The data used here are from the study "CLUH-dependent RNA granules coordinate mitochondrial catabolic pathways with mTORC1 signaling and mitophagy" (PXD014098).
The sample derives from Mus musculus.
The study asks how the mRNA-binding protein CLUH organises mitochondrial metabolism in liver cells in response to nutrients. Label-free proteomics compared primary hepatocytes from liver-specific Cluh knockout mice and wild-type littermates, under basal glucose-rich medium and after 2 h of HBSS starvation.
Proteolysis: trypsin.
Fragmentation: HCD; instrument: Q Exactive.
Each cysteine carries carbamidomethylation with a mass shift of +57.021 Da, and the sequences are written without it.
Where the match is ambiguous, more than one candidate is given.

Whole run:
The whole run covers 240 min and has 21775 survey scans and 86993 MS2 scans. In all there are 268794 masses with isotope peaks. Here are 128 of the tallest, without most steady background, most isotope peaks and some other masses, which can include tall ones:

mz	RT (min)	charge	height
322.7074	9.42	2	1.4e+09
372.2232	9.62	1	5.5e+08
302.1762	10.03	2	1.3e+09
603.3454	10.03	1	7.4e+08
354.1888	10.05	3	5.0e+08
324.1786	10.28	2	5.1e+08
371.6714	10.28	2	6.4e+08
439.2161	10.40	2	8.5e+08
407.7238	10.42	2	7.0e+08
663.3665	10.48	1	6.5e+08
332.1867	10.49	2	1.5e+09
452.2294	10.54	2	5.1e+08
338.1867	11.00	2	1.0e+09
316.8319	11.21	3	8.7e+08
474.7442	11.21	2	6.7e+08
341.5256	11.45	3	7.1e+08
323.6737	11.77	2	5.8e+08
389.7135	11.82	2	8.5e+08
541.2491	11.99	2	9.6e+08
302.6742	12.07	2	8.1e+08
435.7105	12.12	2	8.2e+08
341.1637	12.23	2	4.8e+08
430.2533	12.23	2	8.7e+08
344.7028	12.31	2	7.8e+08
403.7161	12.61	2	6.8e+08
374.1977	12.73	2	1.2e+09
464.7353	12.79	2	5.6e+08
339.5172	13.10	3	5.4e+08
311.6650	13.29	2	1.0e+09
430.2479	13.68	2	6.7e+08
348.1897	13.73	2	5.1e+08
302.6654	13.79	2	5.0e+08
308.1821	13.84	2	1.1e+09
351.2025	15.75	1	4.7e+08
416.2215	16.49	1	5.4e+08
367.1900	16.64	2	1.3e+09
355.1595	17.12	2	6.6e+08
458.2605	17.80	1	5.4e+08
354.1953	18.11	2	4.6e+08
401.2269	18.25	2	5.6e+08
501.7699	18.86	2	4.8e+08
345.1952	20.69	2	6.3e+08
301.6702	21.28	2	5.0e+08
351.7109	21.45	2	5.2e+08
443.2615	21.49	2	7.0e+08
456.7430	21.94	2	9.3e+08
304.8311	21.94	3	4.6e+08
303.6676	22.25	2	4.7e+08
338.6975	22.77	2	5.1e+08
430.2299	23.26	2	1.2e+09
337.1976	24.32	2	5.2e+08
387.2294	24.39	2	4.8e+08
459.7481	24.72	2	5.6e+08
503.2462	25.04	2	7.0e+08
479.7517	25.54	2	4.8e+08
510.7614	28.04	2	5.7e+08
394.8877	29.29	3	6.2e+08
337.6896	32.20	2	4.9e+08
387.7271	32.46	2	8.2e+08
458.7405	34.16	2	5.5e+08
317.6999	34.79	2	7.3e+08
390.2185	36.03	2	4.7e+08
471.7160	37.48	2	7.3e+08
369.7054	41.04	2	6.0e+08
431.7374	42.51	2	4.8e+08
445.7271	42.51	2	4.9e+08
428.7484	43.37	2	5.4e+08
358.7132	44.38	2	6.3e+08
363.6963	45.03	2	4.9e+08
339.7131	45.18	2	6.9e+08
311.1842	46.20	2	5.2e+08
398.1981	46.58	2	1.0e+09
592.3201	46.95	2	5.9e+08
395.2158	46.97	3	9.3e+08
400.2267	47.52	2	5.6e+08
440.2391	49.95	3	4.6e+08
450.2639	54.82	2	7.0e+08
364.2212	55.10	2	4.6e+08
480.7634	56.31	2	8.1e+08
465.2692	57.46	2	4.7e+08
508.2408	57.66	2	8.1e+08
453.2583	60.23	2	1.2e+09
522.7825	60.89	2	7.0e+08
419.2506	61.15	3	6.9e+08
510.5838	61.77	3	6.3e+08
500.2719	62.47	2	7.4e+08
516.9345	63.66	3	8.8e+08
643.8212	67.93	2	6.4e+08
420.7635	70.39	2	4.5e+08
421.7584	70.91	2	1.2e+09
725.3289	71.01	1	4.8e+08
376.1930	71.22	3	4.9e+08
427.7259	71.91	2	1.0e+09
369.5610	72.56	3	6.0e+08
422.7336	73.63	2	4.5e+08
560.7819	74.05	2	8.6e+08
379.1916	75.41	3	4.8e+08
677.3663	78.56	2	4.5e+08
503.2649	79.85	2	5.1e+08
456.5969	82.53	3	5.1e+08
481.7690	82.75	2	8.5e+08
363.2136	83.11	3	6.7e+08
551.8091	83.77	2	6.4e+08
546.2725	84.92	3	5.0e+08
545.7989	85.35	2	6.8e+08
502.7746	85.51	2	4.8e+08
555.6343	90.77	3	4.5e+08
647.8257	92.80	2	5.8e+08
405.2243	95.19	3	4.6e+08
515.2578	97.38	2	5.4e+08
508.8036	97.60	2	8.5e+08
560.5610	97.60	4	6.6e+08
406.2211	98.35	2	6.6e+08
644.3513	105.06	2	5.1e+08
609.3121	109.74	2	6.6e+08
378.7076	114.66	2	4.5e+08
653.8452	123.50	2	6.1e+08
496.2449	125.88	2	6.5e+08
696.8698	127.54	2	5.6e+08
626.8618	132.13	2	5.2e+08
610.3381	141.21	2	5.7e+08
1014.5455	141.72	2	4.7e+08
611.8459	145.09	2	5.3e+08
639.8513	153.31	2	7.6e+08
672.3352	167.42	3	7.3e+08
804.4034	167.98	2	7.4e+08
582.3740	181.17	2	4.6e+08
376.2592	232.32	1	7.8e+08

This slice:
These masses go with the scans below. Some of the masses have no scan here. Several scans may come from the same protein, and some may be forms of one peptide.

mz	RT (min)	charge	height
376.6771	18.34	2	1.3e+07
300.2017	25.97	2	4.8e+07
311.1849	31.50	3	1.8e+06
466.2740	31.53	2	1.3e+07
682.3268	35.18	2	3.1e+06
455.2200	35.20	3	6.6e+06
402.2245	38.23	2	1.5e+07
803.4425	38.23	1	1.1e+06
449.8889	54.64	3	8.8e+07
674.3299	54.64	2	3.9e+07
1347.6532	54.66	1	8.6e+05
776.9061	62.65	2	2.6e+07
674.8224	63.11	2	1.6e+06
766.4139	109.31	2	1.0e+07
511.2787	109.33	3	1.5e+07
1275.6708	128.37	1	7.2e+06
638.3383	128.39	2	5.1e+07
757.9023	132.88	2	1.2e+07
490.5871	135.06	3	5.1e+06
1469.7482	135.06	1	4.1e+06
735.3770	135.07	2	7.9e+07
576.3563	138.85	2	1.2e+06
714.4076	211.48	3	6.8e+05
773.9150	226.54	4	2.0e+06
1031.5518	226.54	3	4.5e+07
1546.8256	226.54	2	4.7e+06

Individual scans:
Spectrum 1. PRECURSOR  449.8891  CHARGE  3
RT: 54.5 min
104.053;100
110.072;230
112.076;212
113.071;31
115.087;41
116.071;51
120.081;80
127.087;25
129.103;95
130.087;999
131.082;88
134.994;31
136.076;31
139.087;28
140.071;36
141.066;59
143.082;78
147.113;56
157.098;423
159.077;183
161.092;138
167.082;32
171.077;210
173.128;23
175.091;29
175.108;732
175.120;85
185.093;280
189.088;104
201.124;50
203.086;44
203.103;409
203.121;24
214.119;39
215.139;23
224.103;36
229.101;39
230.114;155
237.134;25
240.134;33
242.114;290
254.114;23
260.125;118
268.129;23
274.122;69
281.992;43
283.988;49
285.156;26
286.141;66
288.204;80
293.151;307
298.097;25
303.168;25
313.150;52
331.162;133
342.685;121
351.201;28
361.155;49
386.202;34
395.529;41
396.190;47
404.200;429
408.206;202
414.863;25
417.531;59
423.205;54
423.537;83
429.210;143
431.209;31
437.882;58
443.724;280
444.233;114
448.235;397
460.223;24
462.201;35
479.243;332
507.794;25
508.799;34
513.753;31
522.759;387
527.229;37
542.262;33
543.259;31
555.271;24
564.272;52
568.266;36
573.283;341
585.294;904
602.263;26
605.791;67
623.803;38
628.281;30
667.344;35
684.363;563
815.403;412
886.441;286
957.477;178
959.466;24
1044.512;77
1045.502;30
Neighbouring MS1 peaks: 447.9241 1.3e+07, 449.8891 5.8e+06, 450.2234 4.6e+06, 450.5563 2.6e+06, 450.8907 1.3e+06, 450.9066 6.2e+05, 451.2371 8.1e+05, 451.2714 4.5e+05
Putative peptide: TTTSAAMVHCLR
Confidence: high, 99%
Matched peaks: 585.294 (y4) | 175.108 (a2) | 684.363 (y5) | 815.403 (y6) | 203.103 (b2) | 448.235 (y3) | 522.759 (y9^2) | 573.283 (y10^2) | 479.243 (y8^2) | 293.151 (y4^2) | 242.114 (internal TSA-18) | 886.441 (y7) | 185.093 (b2-18) | 443.724 (y7^2) | 110.072 (imm(H)) | 171.077 (internal TS-18) | 408.206 (y6^2) | 159.077 (internal SA) | 957.477 (y8) | 230.114 (internal SAA) | 161.092 (internal TS-28) | 331.162 (internal TSAA) | 342.685 (y5^2) | 260.125 (internal TSA) | 189.088 (internal TS) | 104.053 (imm(M)) | 131.082 (internal SA-28) | 175.120 (y1) | 288.204 (y2) | 143.082 (internal AA) | 1044.512 (y9) | 274.122 (internal CL) | 286.141 (b3-18) | 141.066 (internal SA-18) | 564.272 (y10-18^2) | 361.155 (internal SAAM) | 203.086 (internal AM) | 115.087 (internal AA-28) | 623.803 (y11^2) | 568.266 (y4-17) | 431.209 (y3-17) | 513.753 (y9-18^2) | 175.091 (internal AM-28) | 298.097 (internal HC) | 237.134 (internal VH)

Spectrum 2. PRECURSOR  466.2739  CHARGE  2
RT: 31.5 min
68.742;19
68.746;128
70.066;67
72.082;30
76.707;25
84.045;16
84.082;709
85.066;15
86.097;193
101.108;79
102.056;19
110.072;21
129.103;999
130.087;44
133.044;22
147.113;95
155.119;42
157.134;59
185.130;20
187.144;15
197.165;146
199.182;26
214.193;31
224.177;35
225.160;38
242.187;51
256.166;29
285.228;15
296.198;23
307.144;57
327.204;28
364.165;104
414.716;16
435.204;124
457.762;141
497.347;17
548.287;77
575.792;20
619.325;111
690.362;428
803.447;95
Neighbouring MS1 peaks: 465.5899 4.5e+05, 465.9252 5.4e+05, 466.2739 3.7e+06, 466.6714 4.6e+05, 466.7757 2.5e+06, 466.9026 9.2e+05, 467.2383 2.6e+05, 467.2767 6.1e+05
Putative peptide: KIAALAGCK
Confidence: high, 99%
Matched peaks: 129.103 (y1-18) | 84.082 (imm(K-17)) | 690.362 (y7) | 86.097 (imm(L/I)) | 457.762 (p-17^2) | 435.204 (y4) | 619.325 (y6) | 364.165 (y3) | 803.447 (y8) | 147.113 (y1) | 101.108 (a1) | 548.287 (y5) | 157.134 (internal IA-28) | 307.144 (y2) | 242.187 (b2) | 130.087 (y1-17) | 225.160 (b2-17) | 224.177 (b2-18) | 214.193 (a2) | 256.166 (internal IAA) | 327.204 (internal AALA) | 296.198 (b3-17) | 133.044 (imm(C(cam))) | 185.130 (internal IA) | 497.347 (b5) | 285.228 (a3)

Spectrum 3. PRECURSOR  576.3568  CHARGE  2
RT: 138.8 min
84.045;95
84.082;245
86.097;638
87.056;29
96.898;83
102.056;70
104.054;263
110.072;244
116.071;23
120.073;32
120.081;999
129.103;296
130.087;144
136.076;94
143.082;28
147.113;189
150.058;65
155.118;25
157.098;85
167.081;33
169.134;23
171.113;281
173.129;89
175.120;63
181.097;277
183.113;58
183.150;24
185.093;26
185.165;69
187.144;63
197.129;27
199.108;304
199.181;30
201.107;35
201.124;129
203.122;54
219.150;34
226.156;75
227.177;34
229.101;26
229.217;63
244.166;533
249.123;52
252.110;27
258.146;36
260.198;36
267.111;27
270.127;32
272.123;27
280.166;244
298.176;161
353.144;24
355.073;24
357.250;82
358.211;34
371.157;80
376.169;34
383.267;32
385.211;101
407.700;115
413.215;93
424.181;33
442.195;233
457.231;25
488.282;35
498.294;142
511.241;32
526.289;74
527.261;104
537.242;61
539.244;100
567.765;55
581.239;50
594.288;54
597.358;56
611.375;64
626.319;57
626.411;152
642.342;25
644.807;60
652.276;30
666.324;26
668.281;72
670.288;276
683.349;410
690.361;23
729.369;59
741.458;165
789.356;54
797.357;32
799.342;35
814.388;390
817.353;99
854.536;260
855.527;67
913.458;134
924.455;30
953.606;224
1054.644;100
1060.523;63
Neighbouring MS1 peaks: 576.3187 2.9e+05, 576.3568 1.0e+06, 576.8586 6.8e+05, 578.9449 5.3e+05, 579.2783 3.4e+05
Putative peptide: PTVIDGVLLPK
Confidence: medium, 75%
Not ruled out: PTVLDGVLLPK - very low, 20%
The sequence fits with Ile and with Leu.
Matched peaks, taking the likeliest candidate: 86.097 (imm(L/I)) | 244.166 (y2) | 199.108 (b2) | 129.103 (y1-18) | 171.113 (a2) | 181.097 (b2-18) | 854.536 (y8) | 84.082 (imm(K-17)) | 280.166 (b3-18) | 953.606 (y9) | 147.113 (y1) | 741.458 (y7) | 298.176 (b3) | 130.087 (y1-17) | 498.294 (a5) | 385.211 (internal VIDG) | 1054.644 (y10) | 357.250 (y3) | 226.156 (y2-18) | 526.289 (b5) | 383.267 (internal GVLL) | 272.123 (internal DGV)

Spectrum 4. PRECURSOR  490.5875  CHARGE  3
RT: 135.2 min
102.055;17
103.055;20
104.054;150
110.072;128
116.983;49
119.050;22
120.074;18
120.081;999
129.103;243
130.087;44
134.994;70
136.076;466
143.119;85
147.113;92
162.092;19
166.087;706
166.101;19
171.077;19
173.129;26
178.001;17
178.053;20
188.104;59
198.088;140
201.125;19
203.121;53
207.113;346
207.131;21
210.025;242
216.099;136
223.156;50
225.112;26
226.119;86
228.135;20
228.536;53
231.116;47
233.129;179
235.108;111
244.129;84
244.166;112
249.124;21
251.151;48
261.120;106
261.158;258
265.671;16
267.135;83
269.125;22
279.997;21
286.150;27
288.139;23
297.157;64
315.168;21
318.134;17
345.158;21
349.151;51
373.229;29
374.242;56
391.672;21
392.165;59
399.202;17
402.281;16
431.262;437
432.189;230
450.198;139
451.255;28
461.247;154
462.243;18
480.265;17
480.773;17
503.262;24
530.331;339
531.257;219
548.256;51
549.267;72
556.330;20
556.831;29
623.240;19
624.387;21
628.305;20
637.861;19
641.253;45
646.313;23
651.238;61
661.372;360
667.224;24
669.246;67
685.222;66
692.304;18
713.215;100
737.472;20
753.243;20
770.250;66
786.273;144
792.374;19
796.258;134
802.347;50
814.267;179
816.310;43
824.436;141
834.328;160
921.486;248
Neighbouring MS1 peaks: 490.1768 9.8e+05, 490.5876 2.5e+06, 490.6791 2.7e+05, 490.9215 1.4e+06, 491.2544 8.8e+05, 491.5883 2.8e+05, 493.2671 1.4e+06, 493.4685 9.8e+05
Putative peptide: SFNTVPYMVGINK
Confidence: high, 99%
Matched peaks: 120.081 (imm(F)) | 136.076 (imm(Y)) | 431.262 (y4) | 661.372 (y6) | 207.113 (a2) | 530.331 (y5) | 261.158 (y2) | 921.486 (y8) | 129.103 (y1-18) | 432.189 (b4-18) | 531.257 (b5-18) | 461.247 (y8^2) | 104.054 (imm(M)) | 824.436 (y7) | 198.088 (internal NT-18) | 450.198 (b4) | 216.099 (internal NT) | 235.108 (b2) | 147.113 (y1) | 244.129 (y2-17) | 549.267 (b5) | 297.157 (internal NTV-18) | 188.104 (internal NT-28) | 392.165 (internal PYM) | 374.242 (y3) | 203.121 (internal MV-28) | 349.151 (b3) | 548.256 (internal PYMVG) | 231.116 (internal MV) | 130.087 (y1-17) | 173.129 (internal TV-28) | 288.139 (internal MVG) | 646.313 (b6) | 315.168 (internal NTV) | 228.135 (internal IN) | 628.305 (b6-18) | 201.125 (internal TV) | 265.671 (y5^2)

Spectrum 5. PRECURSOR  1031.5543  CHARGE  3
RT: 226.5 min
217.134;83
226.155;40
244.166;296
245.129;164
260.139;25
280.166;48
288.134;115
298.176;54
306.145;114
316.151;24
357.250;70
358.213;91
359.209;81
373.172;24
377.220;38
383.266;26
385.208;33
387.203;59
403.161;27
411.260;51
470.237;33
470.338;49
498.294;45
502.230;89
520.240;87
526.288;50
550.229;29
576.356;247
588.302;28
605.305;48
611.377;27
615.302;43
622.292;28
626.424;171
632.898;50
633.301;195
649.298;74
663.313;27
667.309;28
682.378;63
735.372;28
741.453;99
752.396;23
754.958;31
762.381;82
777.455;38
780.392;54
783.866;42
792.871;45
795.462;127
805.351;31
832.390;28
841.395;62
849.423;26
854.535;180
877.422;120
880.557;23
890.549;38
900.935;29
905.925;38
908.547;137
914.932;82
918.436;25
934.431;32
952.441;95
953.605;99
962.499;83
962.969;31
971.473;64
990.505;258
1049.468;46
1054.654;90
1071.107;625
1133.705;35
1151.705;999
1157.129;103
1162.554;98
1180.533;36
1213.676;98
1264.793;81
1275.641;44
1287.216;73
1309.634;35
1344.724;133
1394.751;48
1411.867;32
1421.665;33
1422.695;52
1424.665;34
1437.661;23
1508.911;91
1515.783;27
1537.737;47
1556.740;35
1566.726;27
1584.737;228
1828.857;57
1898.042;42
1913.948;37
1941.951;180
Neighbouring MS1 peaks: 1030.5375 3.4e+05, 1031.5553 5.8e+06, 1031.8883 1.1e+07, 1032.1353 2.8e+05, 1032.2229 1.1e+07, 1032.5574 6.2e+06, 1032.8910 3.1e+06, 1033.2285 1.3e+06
Putative peptide: FGTVDFLGDPRESYPFLPTVIDGVLLPK
Confidence: high, 99%
Matched peaks: 1151.705 (y11) | 1071.107 (y19^2) | 244.166 (y2) | 576.356 (y11^2) | 1584.737 (b14) | 633.301 (internal PRESY) | 1941.951 (b17) | 854.535 (y8) | 626.424 (y6) | 245.129 (internal PF) | 1344.724 (y24^2) | 288.134 (b3-18) | 306.145 (b3) | 1157.129 (y21^2) | 741.453 (y7) | 953.605 (y9) | 1213.676 (y22^2) | 952.441 (b9) | 358.213 (internal PFL) | 1508.911 (y14) | 1054.654 (y10) | 502.230 (b5-18) | 520.240 (b5) | 217.134 (internal PF-28) | 762.381 (b7-18) | 914.932 (b16^2) | 1264.793 (y12) | 649.298 (b6-18) | 1287.216 (y23^2) | 357.250 (y3) | 971.473 (b17^2) | 841.395 (b15^2) | 387.203 (b4-18) | 1828.857 (b16) | 780.392 (b7) | 298.176 (internal PTV) | 411.260 (internal LPTV) | 632.898 (y12^2) | 526.288 (internal PTVID) | 470.338 (y4) | 280.166 (internal PTV-18) | 792.871 (b14^2) | 783.866 (b14-18^2) | 226.155 (y2-18) | 905.925 (b16-18^2) | 1913.948 (a17) | 1556.740 (a14) | 1421.665 (b13) | 470.237 (internal PRES) | 385.208 (internal VIDG) | 934.431 (b9-18) | 1411.867 (y13) | 754.958 (y14^2) | 962.969 (b17-17^2) | 667.309 (b6) | 832.390 (b15-18^2) | 1566.726 (b14-18) | 383.266 (internal GVLL) | 316.151 (internal TVD) | 373.172 (internal GTVD) | 752.396 (a7)

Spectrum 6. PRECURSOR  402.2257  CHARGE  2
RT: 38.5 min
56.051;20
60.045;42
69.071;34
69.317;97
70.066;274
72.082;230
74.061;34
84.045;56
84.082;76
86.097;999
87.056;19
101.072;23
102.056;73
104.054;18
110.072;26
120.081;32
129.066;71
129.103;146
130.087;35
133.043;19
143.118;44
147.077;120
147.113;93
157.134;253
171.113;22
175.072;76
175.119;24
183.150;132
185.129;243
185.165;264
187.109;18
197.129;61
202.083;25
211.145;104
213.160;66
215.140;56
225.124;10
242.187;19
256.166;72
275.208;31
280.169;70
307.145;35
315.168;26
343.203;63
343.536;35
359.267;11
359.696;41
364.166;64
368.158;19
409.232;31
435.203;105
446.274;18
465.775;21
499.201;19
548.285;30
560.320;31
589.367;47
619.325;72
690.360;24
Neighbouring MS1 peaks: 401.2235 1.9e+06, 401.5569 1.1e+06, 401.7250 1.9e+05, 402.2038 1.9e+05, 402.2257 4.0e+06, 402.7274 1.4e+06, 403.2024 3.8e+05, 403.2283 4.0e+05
Relative to scan 2, the neutral mass is about 128.10 Da lighter. The peaks in common include scan 2's y1, y2, y3, y4, y5, y6 and y7.
Putative peptide: IAALAGCK
Confidence: high, 99%
Matched peaks: 86.097 (imm(L/I)) | 157.134 (a2) | 185.129 (b2) | 129.103 (y1-18) | 435.203 (y4) | 147.113 (y1) | 84.082 (imm(K-17)) | 619.325 (y6) | 256.166 (b3) | 129.066 (internal AG) | 364.166 (y3) | 130.087 (y1-17) | 307.145 (y2) | 548.285 (y5) | 690.360 (y7) | 101.072 (internal AG-28) | 133.043 (imm(C(cam)))

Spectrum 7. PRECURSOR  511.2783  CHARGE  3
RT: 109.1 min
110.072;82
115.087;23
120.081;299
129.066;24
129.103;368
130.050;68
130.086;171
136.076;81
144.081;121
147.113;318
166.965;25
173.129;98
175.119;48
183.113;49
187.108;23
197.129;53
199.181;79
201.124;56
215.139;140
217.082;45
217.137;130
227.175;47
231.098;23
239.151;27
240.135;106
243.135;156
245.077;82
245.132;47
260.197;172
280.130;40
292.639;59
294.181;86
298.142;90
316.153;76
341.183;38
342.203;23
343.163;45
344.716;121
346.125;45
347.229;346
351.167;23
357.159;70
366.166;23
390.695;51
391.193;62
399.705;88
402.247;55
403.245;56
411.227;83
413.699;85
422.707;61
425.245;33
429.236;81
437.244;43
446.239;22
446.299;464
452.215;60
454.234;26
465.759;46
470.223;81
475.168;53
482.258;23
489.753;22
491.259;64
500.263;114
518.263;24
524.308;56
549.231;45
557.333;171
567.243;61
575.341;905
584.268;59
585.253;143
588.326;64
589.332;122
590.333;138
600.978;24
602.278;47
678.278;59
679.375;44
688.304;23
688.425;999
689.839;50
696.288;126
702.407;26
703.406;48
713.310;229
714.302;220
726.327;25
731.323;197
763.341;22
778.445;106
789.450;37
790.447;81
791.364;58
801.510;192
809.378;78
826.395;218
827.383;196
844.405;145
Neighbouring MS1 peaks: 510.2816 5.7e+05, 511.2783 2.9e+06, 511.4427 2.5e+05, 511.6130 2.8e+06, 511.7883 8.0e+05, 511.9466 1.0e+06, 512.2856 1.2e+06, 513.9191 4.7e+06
Putative peptide: QKTEDELLEVSLK
Confidence: high, 99%
Matched peaks: 688.425 (y6) | 575.341 (y5) | 446.299 (y4) | 129.103 (y1-18) | 347.229 (y3) | 147.113 (y1) | 713.310 (b6-18) | 714.302 (b6-17) | 826.395 (b7-18) | 731.323 (b6) | 827.383 (b7-17) | 801.510 (y7) | 260.197 (y2) | 557.333 (y5-18) | 130.086 (y1-17) | 243.135 (internal EL) | 844.405 (b7) | 585.253 (b5-17) | 215.139 (y4-17^2) | 344.716 (y6^2) | 240.135 (b2-17) | 173.129 (internal SL-28) | 298.142 (internal EVS-18) | 413.699 (b7-18^2) | 245.077 (internal ED) | 429.236 (internal LEVS) | 470.223 (b4-17) | 199.181 (internal LL-28) | 316.153 (internal EVS) | 357.159 (b6-18^2) | 422.707 (b7^2) | 584.268 (b5-18) | 292.639 (b5-18^2) | 201.124 (internal SL) | 475.168 (internal TEDE) | 183.113 (internal SL-18) | 602.278 (b5) | 227.175 (internal LL) | 217.082 (internal ED-28) | 346.125 (internal TED) | 341.183 (b3-17) | 239.151 (b2-18) | 187.108 (internal VS) | 231.098 (internal TE) | 342.203 (internal LEV) | 366.166 (b6^2)

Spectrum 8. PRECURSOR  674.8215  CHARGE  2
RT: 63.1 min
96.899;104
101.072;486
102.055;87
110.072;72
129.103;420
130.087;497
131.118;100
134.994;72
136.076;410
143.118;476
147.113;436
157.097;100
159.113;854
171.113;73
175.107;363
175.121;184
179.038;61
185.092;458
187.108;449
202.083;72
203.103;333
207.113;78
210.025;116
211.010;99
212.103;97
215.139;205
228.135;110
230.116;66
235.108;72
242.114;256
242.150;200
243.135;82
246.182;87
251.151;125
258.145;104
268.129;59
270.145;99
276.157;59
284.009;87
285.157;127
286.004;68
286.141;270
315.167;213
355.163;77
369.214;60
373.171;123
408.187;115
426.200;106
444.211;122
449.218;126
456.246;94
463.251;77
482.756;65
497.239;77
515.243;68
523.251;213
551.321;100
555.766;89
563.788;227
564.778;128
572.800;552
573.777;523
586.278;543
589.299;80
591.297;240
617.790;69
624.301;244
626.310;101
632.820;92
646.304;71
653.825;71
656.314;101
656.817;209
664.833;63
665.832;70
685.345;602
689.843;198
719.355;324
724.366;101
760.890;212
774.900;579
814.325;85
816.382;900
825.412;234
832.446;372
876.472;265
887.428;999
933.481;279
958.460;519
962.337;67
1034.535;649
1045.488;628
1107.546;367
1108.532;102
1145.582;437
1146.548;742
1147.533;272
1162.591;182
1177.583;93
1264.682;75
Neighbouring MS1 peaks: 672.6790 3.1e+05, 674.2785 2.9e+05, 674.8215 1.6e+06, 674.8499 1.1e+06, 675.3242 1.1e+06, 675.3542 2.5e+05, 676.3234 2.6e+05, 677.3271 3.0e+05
Putative peptide: no reliable match

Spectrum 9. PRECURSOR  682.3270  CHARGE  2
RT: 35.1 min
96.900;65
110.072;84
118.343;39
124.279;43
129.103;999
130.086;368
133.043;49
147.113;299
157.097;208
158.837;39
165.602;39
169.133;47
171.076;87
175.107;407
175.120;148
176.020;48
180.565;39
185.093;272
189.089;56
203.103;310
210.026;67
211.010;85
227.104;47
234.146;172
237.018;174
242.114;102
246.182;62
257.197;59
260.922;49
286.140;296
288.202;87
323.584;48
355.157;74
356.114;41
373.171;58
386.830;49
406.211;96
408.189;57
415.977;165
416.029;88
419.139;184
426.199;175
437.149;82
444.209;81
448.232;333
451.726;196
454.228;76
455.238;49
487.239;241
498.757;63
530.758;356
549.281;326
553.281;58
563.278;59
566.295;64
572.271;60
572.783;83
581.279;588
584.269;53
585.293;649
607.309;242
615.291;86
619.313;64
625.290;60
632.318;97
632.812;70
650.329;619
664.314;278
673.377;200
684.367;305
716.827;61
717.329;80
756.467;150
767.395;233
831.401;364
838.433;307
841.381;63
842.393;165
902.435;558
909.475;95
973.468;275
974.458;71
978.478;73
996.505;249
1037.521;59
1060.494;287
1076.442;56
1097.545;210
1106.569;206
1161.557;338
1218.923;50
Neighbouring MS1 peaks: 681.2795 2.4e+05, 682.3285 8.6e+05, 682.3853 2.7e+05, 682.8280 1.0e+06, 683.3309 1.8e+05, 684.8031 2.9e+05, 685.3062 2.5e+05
Relative to scan 1, the neutral mass is about 15.99 Da heavier. Shared peaks include that scan's b2, y1, y2, y3, y4 and y5. Shifted by that mass, divided by the ion's charge: scan 1's y6 to 831.401, y7 to 902.435, y7^2 to 451.726, y8 to 973.468, y8^2 to 487.239.
Putative peptide: TTTSAAM(ox)VHCLR
Confidence: high, 99%
Matched peaks: 585.293 (y4) | 650.329 (p-64^2) | 581.279 (y10^2) | 902.435 (y7) | 175.107 (a2) | 831.401 (y6) | 530.758 (y9^2) | 1161.557 (y10) | 448.232 (y3) | 549.281 (y10-64^2) | 203.103 (b2) | 838.433 (y7-64) | 684.367 (y5) | 286.140 (b3-18) | 1060.494 (y9) | 973.468 (y8) | 185.093 (b2-18) | 996.505 (y9-64) | 487.239 (y8^2) | 767.395 (y6-64) | 451.726 (y7^2) | 175.120 (y1) | 909.475 (y8-64) | 288.202 (y2) | 171.076 (internal TS-18) | 110.072 (imm(H)) | 444.209 (b5-18) | 498.757 (y9-64^2) | 572.271 (y10-18^2) | 373.171 (b4-18) | 189.089 (internal TS) | 1076.442 (b10) | 455.238 (y8-64^2) | 133.043 (imm(C(cam)))

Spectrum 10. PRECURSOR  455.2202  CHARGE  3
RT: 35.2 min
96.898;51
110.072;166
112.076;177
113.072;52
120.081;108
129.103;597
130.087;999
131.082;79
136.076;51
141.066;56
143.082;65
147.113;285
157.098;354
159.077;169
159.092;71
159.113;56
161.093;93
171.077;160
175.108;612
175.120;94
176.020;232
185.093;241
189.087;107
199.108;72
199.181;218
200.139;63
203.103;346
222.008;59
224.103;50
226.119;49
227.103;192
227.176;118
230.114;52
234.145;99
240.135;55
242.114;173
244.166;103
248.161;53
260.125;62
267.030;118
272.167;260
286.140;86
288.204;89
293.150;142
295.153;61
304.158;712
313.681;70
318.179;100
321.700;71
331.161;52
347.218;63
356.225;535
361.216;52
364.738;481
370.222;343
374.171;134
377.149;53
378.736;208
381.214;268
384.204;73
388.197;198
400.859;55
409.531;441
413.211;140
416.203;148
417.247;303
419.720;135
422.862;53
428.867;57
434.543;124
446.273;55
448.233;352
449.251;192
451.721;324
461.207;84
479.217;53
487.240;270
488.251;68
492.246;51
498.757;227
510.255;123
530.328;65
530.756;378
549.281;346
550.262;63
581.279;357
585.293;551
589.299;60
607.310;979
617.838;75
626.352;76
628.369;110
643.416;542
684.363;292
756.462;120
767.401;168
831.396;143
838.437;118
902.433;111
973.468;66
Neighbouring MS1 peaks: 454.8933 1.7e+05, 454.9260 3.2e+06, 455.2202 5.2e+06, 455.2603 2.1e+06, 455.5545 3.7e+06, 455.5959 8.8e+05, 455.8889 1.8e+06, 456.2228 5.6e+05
Same neutral mass as scan 9, at another charge and at about the same time. Shared peaks include scan 9's y5, y6, y7, y7^2, y8, y8^2, y9^2 and y10^2.
Putative peptide: TTTSAAM(ox)VHCLR
Confidence: high, 99%
Matched peaks: 175.108 (a2) | 585.293 (y4) | 530.756 (y9^2) | 581.279 (y10^2) | 448.233 (y3) | 549.281 (y10-64^2) | 203.103 (b2) | 451.721 (y7^2) | 684.363 (y5) | 487.240 (y8^2) | 185.093 (b2-18) | 498.757 (y9-64^2) | 242.114 (internal TSA-18) | 767.401 (y6-64) | 110.072 (imm(H)) | 416.203 (y6^2) | 831.396 (y6) | 293.150 (y4^2) | 419.720 (y7-64^2) | 838.437 (y7-64) | 902.433 (y7) | 175.120 (y1) | 288.204 (y2) | 286.140 (b3-18) | 384.204 (y6-64^2) | 973.468 (y8) | 260.125 (internal TSA) | 377.149 (internal SAAM(ox)) | 331.161 (internal TSAA) | 230.114 (internal SAA)

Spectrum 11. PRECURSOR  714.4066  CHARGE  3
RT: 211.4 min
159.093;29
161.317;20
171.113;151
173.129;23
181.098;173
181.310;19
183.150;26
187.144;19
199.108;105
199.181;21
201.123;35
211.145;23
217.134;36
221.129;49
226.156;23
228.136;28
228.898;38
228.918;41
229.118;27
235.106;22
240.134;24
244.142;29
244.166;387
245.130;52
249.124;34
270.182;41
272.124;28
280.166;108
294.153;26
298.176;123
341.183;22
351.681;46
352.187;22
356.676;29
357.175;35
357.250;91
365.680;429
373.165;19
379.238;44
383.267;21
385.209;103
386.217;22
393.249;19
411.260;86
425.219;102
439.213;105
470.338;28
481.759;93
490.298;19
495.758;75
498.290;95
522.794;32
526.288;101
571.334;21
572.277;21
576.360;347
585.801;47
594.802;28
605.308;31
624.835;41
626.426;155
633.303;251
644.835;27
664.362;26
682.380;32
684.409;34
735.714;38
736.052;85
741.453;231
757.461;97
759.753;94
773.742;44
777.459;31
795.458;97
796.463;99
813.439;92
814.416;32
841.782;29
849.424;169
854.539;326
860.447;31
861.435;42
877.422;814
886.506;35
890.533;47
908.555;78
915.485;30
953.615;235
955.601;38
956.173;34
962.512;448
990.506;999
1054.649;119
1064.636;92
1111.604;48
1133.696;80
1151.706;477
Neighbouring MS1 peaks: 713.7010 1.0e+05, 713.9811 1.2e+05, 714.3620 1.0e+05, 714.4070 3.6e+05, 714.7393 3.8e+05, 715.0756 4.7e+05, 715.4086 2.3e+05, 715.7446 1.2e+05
Compared with scan 5, the neutral mass is about 951.44 Da lighter. Shared peaks include scan 5's y4, y6, y7, y8, y9, y10, y11 and y11^2. Moved by the same mass, divided by the ion's charge: that scan's b14 to 633.303 (b5 here), b15^2 to 365.680 (b6^2 here), b16 to 877.422 (b7 here), b16^2 to 439.213 (b7^2 here), b17 to 990.506 (b8 here).
Putative peptide: PRESYPFLPTVIDGVLLPK
Confidence: high, 99%
Matched peaks: 990.506 (b8) | 877.422 (b7) | 1151.706 (y11) | 962.512 (a8) | 365.680 (b6^2) | 244.166 (y2) | 576.360 (y11^2) | 854.539 (y8) | 633.303 (b5) | 953.615 (y9) | 741.453 (y7) | 181.098 (internal PT-18) | 849.424 (a7) | 626.426 (y6) | 171.113 (internal PT-28) | 298.176 (internal PTV) | 1054.649 (y10) | 280.166 (internal PTV-18) | 439.213 (b7^2) | 199.108 (internal PT) | 385.209 (internal VIDG) | 526.288 (internal PTVID) | 357.250 (y3) | 411.260 (internal LPTV) | 1133.696 (y11-18) | 495.758 (b8^2) | 245.130 (internal PF) | 585.801 (b10-18^2) | 270.182 (internal GVL) | 217.134 (internal PF-28) | 201.123 (internal TV) | 605.308 (a5) | 356.676 (b6-18^2) | 470.338 (y4) | 272.124 (internal DGV) | 594.802 (b10^2) | 229.118 (internal ID) | 183.150 (internal LP-28) | 173.129 (internal TV-28) | 211.145 (internal LP) | 226.156 (y2-18) | 383.267 (internal GVLL)

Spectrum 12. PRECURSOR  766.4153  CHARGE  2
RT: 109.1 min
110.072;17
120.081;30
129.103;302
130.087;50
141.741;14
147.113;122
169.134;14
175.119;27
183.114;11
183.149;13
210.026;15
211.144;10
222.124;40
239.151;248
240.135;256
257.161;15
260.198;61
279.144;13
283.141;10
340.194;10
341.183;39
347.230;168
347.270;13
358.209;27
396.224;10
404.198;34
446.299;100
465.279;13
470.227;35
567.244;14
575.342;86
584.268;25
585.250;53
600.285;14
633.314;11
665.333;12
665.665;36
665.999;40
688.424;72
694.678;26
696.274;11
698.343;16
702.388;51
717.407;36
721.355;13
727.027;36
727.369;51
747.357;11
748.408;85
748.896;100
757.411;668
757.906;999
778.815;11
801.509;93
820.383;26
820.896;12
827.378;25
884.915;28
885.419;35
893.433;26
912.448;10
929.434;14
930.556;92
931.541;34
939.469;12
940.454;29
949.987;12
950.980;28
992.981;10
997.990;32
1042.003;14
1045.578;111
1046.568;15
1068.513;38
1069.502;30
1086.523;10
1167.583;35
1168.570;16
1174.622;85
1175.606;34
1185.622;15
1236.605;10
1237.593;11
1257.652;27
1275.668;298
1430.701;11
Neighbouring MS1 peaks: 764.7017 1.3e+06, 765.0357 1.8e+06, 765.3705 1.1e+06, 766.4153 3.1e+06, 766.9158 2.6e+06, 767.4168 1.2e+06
The same neutral mass as scan 7, in a different charge state and at about the same time. The peaks in common include scan 7's y1, y2, y3, y4, y5, y6 and y7.
Putative peptide: QKTEDELLEVSLK
Confidence: high, 99%
Matched peaks: 757.906 (p-17^2) | 757.411 (p-18^2) | 129.103 (y1-18) | 1275.668 (y11) | 240.135 (b2-17) | 239.151 (b2-18) | 347.230 (y3) | 147.113 (y1) | 1045.578 (y9) | 446.299 (y4) | 801.509 (y7) | 930.556 (y8) | 575.342 (y5) | 1174.622 (y10) | 688.424 (y6) | 260.198 (y2) | 585.250 (b5-17) | 702.388 (y12^2) | 130.087 (y1-17) | 341.183 (b3-17) | 1068.513 (b9-18) | 470.227 (b4-17) | 1167.583 (b10-18) | 1069.502 (b9-17) | 1257.652 (y11-18) | 358.209 (b3) | 584.268 (b5-18) | 827.378 (b7-17) | 1168.570 (b10-17) | 257.161 (b2) | 1086.523 (b9) | 340.194 (b3-18)

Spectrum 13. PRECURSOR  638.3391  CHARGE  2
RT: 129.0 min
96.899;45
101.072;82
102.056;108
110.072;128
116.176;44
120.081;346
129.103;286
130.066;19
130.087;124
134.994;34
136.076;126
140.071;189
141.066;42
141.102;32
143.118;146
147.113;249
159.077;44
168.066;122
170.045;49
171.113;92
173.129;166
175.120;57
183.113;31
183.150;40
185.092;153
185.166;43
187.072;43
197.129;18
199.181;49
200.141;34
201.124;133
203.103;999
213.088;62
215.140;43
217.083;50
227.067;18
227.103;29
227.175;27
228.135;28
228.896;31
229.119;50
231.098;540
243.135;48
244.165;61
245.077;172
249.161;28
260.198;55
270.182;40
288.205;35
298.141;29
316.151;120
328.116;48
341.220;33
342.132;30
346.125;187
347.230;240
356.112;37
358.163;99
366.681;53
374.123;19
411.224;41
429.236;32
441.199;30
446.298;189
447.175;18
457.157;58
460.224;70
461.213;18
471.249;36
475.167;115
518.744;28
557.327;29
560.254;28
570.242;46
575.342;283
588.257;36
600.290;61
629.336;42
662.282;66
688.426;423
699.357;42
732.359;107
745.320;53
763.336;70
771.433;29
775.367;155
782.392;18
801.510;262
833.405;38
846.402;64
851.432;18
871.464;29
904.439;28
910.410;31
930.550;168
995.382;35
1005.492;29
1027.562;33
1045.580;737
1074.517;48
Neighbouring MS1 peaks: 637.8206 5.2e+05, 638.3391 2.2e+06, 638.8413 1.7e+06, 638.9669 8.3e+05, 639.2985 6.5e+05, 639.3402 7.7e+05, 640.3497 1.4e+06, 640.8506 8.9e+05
Compared with scan 7, the neutral mass is about 256.15 Da lighter. Shared peaks include scan 7's y1, y2, y3, y4, y5, y6 and y7. Shifted by that mass: scan 7's b5 to 346.125 (b3 here), b6 to 475.167 (b4 here), b7 to 588.257 (b5 here).
Putative peptide: TEDELLEVSLK
Confidence: high, 99%
Matched peaks: 203.103 (a2) | 1045.580 (y9) | 231.098 (b2) | 688.426 (y6) | 129.103 (y1-18) | 575.342 (y5) | 801.510 (y7) | 147.113 (y1) | 347.230 (y3) | 446.298 (y4) | 346.125 (b3) | 245.077 (internal ED) | 930.550 (y8) | 173.129 (internal SL-28) | 201.124 (internal SL) | 130.087 (y1-17) | 316.151 (internal EVS) | 475.167 (b4) | 102.056 (imm(E)) | 358.163 (internal DEL) | 213.088 (b2-18) | 457.157 (b4-18) | 260.198 (y2) | 229.119 (internal EV) | 217.083 (internal ED-28) | 199.181 (internal LL-28) | 328.116 (b3-18) | 243.135 (internal EL) | 570.242 (b5-18) | 215.140 (internal EL-28) | 629.336 (p-18^2) | 356.112 (internal EDE-18) | 471.249 (internal DELL) | 588.257 (b5) | 1027.562 (y9-18) | 429.236 (internal LEVS) | 183.113 (internal SL-18) | 298.141 (internal EVS-18) | 557.327 (y5-18) | 560.254 (a5) | 227.175 (internal LL) | 374.123 (internal EDE) | 447.175 (a4) | 227.067 (internal ED-18)

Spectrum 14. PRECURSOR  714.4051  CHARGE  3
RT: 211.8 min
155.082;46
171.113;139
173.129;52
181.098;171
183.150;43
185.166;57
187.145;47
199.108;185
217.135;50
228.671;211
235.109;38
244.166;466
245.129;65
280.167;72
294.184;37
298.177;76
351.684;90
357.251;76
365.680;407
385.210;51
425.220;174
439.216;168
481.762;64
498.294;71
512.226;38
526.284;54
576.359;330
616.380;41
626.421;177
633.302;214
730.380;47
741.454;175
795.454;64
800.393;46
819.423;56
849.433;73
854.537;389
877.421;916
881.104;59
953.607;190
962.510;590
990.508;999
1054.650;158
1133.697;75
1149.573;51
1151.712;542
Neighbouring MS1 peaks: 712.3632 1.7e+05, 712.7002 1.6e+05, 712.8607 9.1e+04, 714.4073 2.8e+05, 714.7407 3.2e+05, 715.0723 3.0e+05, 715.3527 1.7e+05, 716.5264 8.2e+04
Same precursor as scan 11 and at about the same time. Recurring here: scan 11's y3, y6, y7, y8, y9, y10, y11 and y11^2.
Putative peptide: PRESYPFLPTVIDGVLLPK
Confidence: high, 99%
Matched peaks: 990.508 (b8) | 877.421 (b7) | 962.510 (a8) | 1151.712 (y11) | 244.166 (y2) | 365.680 (b6^2) | 854.537 (y8) | 576.359 (y11^2) | 633.302 (b5) | 953.607 (y9) | 199.108 (internal PT) | 626.421 (y6) | 741.454 (y7) | 181.098 (internal PT-18) | 439.216 (b7^2) | 1054.650 (y10) | 171.113 (internal PT-28) | 357.251 (y3) | 298.177 (internal PTV) | 1133.697 (y11-18) | 849.433 (a7) | 280.167 (internal PTV-18) | 245.129 (internal PF) | 385.210 (internal VIDG) | 217.135 (internal PF-28)

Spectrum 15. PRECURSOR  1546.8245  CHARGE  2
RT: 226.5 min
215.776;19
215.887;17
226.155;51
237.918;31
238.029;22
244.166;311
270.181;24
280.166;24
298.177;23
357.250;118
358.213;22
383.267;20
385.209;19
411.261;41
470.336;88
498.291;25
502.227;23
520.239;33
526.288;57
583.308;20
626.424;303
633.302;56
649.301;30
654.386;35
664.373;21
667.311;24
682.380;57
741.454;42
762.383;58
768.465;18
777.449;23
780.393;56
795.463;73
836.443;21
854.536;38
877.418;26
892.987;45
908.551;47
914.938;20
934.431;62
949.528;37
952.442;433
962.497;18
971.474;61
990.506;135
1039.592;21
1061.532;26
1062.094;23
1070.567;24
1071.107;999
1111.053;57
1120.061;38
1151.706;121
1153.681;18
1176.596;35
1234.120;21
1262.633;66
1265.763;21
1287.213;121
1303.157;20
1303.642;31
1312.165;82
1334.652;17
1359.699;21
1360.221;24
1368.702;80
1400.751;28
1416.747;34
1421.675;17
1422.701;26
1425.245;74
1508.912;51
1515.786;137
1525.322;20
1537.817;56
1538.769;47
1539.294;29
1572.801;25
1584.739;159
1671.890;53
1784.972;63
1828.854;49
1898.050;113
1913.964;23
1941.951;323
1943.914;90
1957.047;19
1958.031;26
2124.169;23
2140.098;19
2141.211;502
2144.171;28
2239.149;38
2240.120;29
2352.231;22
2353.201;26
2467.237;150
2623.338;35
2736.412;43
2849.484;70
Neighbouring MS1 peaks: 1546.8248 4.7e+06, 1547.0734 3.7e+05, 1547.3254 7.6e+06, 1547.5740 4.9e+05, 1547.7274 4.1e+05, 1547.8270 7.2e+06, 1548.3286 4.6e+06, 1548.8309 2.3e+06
The same neutral mass as scan 5, at another charge and at about the same time. Shared peaks include that scan's y4, y6, y7, y8, y11, y14, y19^2 and y23^2.
Putative peptide: FGTVDFLGDPRESYPFLPTVIDGVLLPK
Confidence: high, 99%
Matched peaks: 1071.107 (y19^2) | 2141.211 (y19) | 952.442 (b9) | 1941.951 (b17) | 244.166 (y2) | 626.424 (y6) | 1584.739 (b14) | 2467.237 (b22) | 1287.213 (y23^2) | 1151.706 (y11) | 357.250 (y3) | 470.336 (y4) | 1312.165 (b24^2) | 1368.702 (b25^2) | 1425.245 (b26^2) | 2849.484 (b26) | 1262.633 (b23^2) | 934.431 (b9-18) | 971.474 (b17^2) | 762.383 (b7-18) | 1111.053 (b20-18^2) | 526.288 (internal PTVID) | 780.393 (b7) | 1537.817 (p-18^2) | 633.302 (internal PRESY) | 1508.912 (y14) | 226.155 (y2-18) | 1828.854 (b16) | 2736.412 (b25) | 741.454 (y7) | 411.261 (internal LPTV) | 1120.061 (b20^2) | 854.536 (y8) | 1176.596 (b21^2) | 2623.338 (b24) | 1416.747 (b26-17^2) | 520.239 (b5) | 1303.642 (b24-17^2) | 649.301 (b6-18) | 1061.532 (b19-18^2) | 270.181 (internal GVL) | 280.166 (internal PTV-18) | 667.311 (b6) | 502.227 (b5-18) | 2124.169 (y19-17) | 1062.094 (y19-18^2) | 298.177 (internal PTV) | 358.213 (internal PFL) | 2352.231 (b21) | 1234.120 (b22^2) | 1359.699 (b25-18^2) | 383.267 (internal GVLL) | 583.308 (internal PTVIDG) | 914.938 (b16^2) | 1303.157 (b24-18^2) | 385.209 (internal VIDG) | 1421.675 (b13) | 1334.652 (b12)

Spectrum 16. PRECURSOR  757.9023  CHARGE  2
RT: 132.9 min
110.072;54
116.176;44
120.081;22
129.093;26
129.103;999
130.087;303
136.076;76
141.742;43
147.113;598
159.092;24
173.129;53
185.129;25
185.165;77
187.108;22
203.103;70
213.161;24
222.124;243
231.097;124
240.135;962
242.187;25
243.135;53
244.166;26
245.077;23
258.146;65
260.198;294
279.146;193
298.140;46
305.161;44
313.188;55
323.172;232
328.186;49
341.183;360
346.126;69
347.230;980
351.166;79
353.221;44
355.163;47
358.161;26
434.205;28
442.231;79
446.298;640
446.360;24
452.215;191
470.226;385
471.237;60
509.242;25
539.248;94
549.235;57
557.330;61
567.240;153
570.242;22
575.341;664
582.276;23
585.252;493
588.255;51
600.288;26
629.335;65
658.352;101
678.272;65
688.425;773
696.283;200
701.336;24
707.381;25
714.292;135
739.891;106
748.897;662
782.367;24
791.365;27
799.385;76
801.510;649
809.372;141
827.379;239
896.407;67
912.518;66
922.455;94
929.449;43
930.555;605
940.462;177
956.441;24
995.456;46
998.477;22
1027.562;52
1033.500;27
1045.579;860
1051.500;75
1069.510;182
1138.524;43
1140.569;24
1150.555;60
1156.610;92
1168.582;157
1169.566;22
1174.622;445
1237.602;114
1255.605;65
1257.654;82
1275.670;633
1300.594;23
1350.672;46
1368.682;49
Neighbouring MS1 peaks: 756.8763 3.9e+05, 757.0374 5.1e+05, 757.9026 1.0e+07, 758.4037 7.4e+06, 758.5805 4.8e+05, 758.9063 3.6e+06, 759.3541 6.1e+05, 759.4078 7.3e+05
Against scan 7, this peptide measures about 17.02 Da lighter. The peaks in common include that scan's y1, y2, y3, y4, y5, y6 and y7. Shifted by that mass: that scan's b5 to 585.252, b6 to 714.292, b7 to 827.379.
Putative peptide: (pyro)-QKTEDELLEVSLK
Confidence: high, 99%
Matched peaks: 129.103 (y1-18) | 347.230 (y3) | 240.135 (b2) | 1045.579 (y9) | 688.425 (y6) | 575.341 (y5) | 748.897 (p-18^2) | 801.510 (y7) | 446.298 (y4) | 1275.670 (y11) | 930.555 (y8) | 147.113 (y1) | 585.252 (b5) | 1174.622 (y10) | 470.226 (b4) | 341.183 (b3) | 130.087 (y1-17) | 260.198 (y2) | 222.124 (b2-18) | 827.379 (b7) | 323.172 (b3-18) | 696.283 (b6-18) | 452.215 (b4-18) | 1069.510 (b9) | 940.462 (b8) | 1168.582 (b10) | 567.240 (b5-18) | 809.372 (b7-18) | 714.292 (b6) | 231.097 (internal TE) | 1237.602 (b11-18) | 922.455 (b8-18) | 1156.610 (y10-18) | 1257.654 (y11-18) | 442.231 (a4) | 799.385 (a7) | 1051.500 (b9-18) | 203.103 (internal TE-28) | 346.126 (internal TED) | 1255.605 (b11) | 629.335 (y11-18^2) | 557.330 (y5-18) | 1150.555 (b10-18) | 313.188 (a3) | 243.135 (internal EL) | 1027.562 (y9-18) | 1368.682 (b12) | 1350.672 (b12-18) | 358.161 (internal DEL) | 242.187 (y2-18) | 245.077 (internal ED) | 187.108 (internal VS)

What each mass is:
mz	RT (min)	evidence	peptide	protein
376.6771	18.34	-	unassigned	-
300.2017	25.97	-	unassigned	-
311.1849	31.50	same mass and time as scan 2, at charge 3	KIAALAGCK	Ces1
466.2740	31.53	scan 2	KIAALAGCK	Ces1
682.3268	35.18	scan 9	TTTSAAM(ox)VHCLR	Ces1
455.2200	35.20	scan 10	TTTSAAM(ox)VHCLR	Ces1
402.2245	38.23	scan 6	IAALAGCK	Ces1
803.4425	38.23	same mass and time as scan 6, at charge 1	IAALAGCK	Ces1
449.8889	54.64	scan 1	TTTSAAMVHCLR	Ces1
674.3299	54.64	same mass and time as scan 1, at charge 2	TTTSAAMVHCLR	Ces1
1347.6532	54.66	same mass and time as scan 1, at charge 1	TTTSAAMVHCLR	Ces1
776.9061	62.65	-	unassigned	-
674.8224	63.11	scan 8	unassigned	-
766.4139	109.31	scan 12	QKTEDELLEVSLK	Ces1
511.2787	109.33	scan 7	QKTEDELLEVSLK	Ces1
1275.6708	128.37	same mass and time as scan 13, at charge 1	TEDELLEVSLK	Ces1
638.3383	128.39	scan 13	TEDELLEVSLK	Ces1
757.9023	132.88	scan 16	(pyro)-QKTEDELLEVSLK	Ces1
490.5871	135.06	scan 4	SFNTVPYMVGINK	Ces1
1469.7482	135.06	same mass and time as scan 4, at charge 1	SFNTVPYMVGINK	Ces1
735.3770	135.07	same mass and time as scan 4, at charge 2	SFNTVPYMVGINK	Ces1
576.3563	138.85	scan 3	PTVIDGVLLPK (I or L uncertain)	Ces1 (or a close relative)
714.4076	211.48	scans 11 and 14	PRESYPFLPTVIDGVLLPK	Ces1
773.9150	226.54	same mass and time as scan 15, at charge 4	FGTVDFLGDPRESYPFLPTVIDGVLLPK	Ces1
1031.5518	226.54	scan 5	FGTVDFLGDPRESYPFLPTVIDGVLLPK	Ces1
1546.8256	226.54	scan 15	FGTVDFLGDPRESYPFLPTVIDGVLLPK	Ces1

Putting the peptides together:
- Scans 1, 2, 3, 4, 5, 6, 7, 9, 10, 11, 12, 13, 14, 15 and 16: 9 peptides of Liver carboxylesterase 1 (Ces1, Q8VCC2). These scans cover residues 266-299, 302-329 and 339-351 of its 565 residues. 1 of the peptides could also come from a close relative.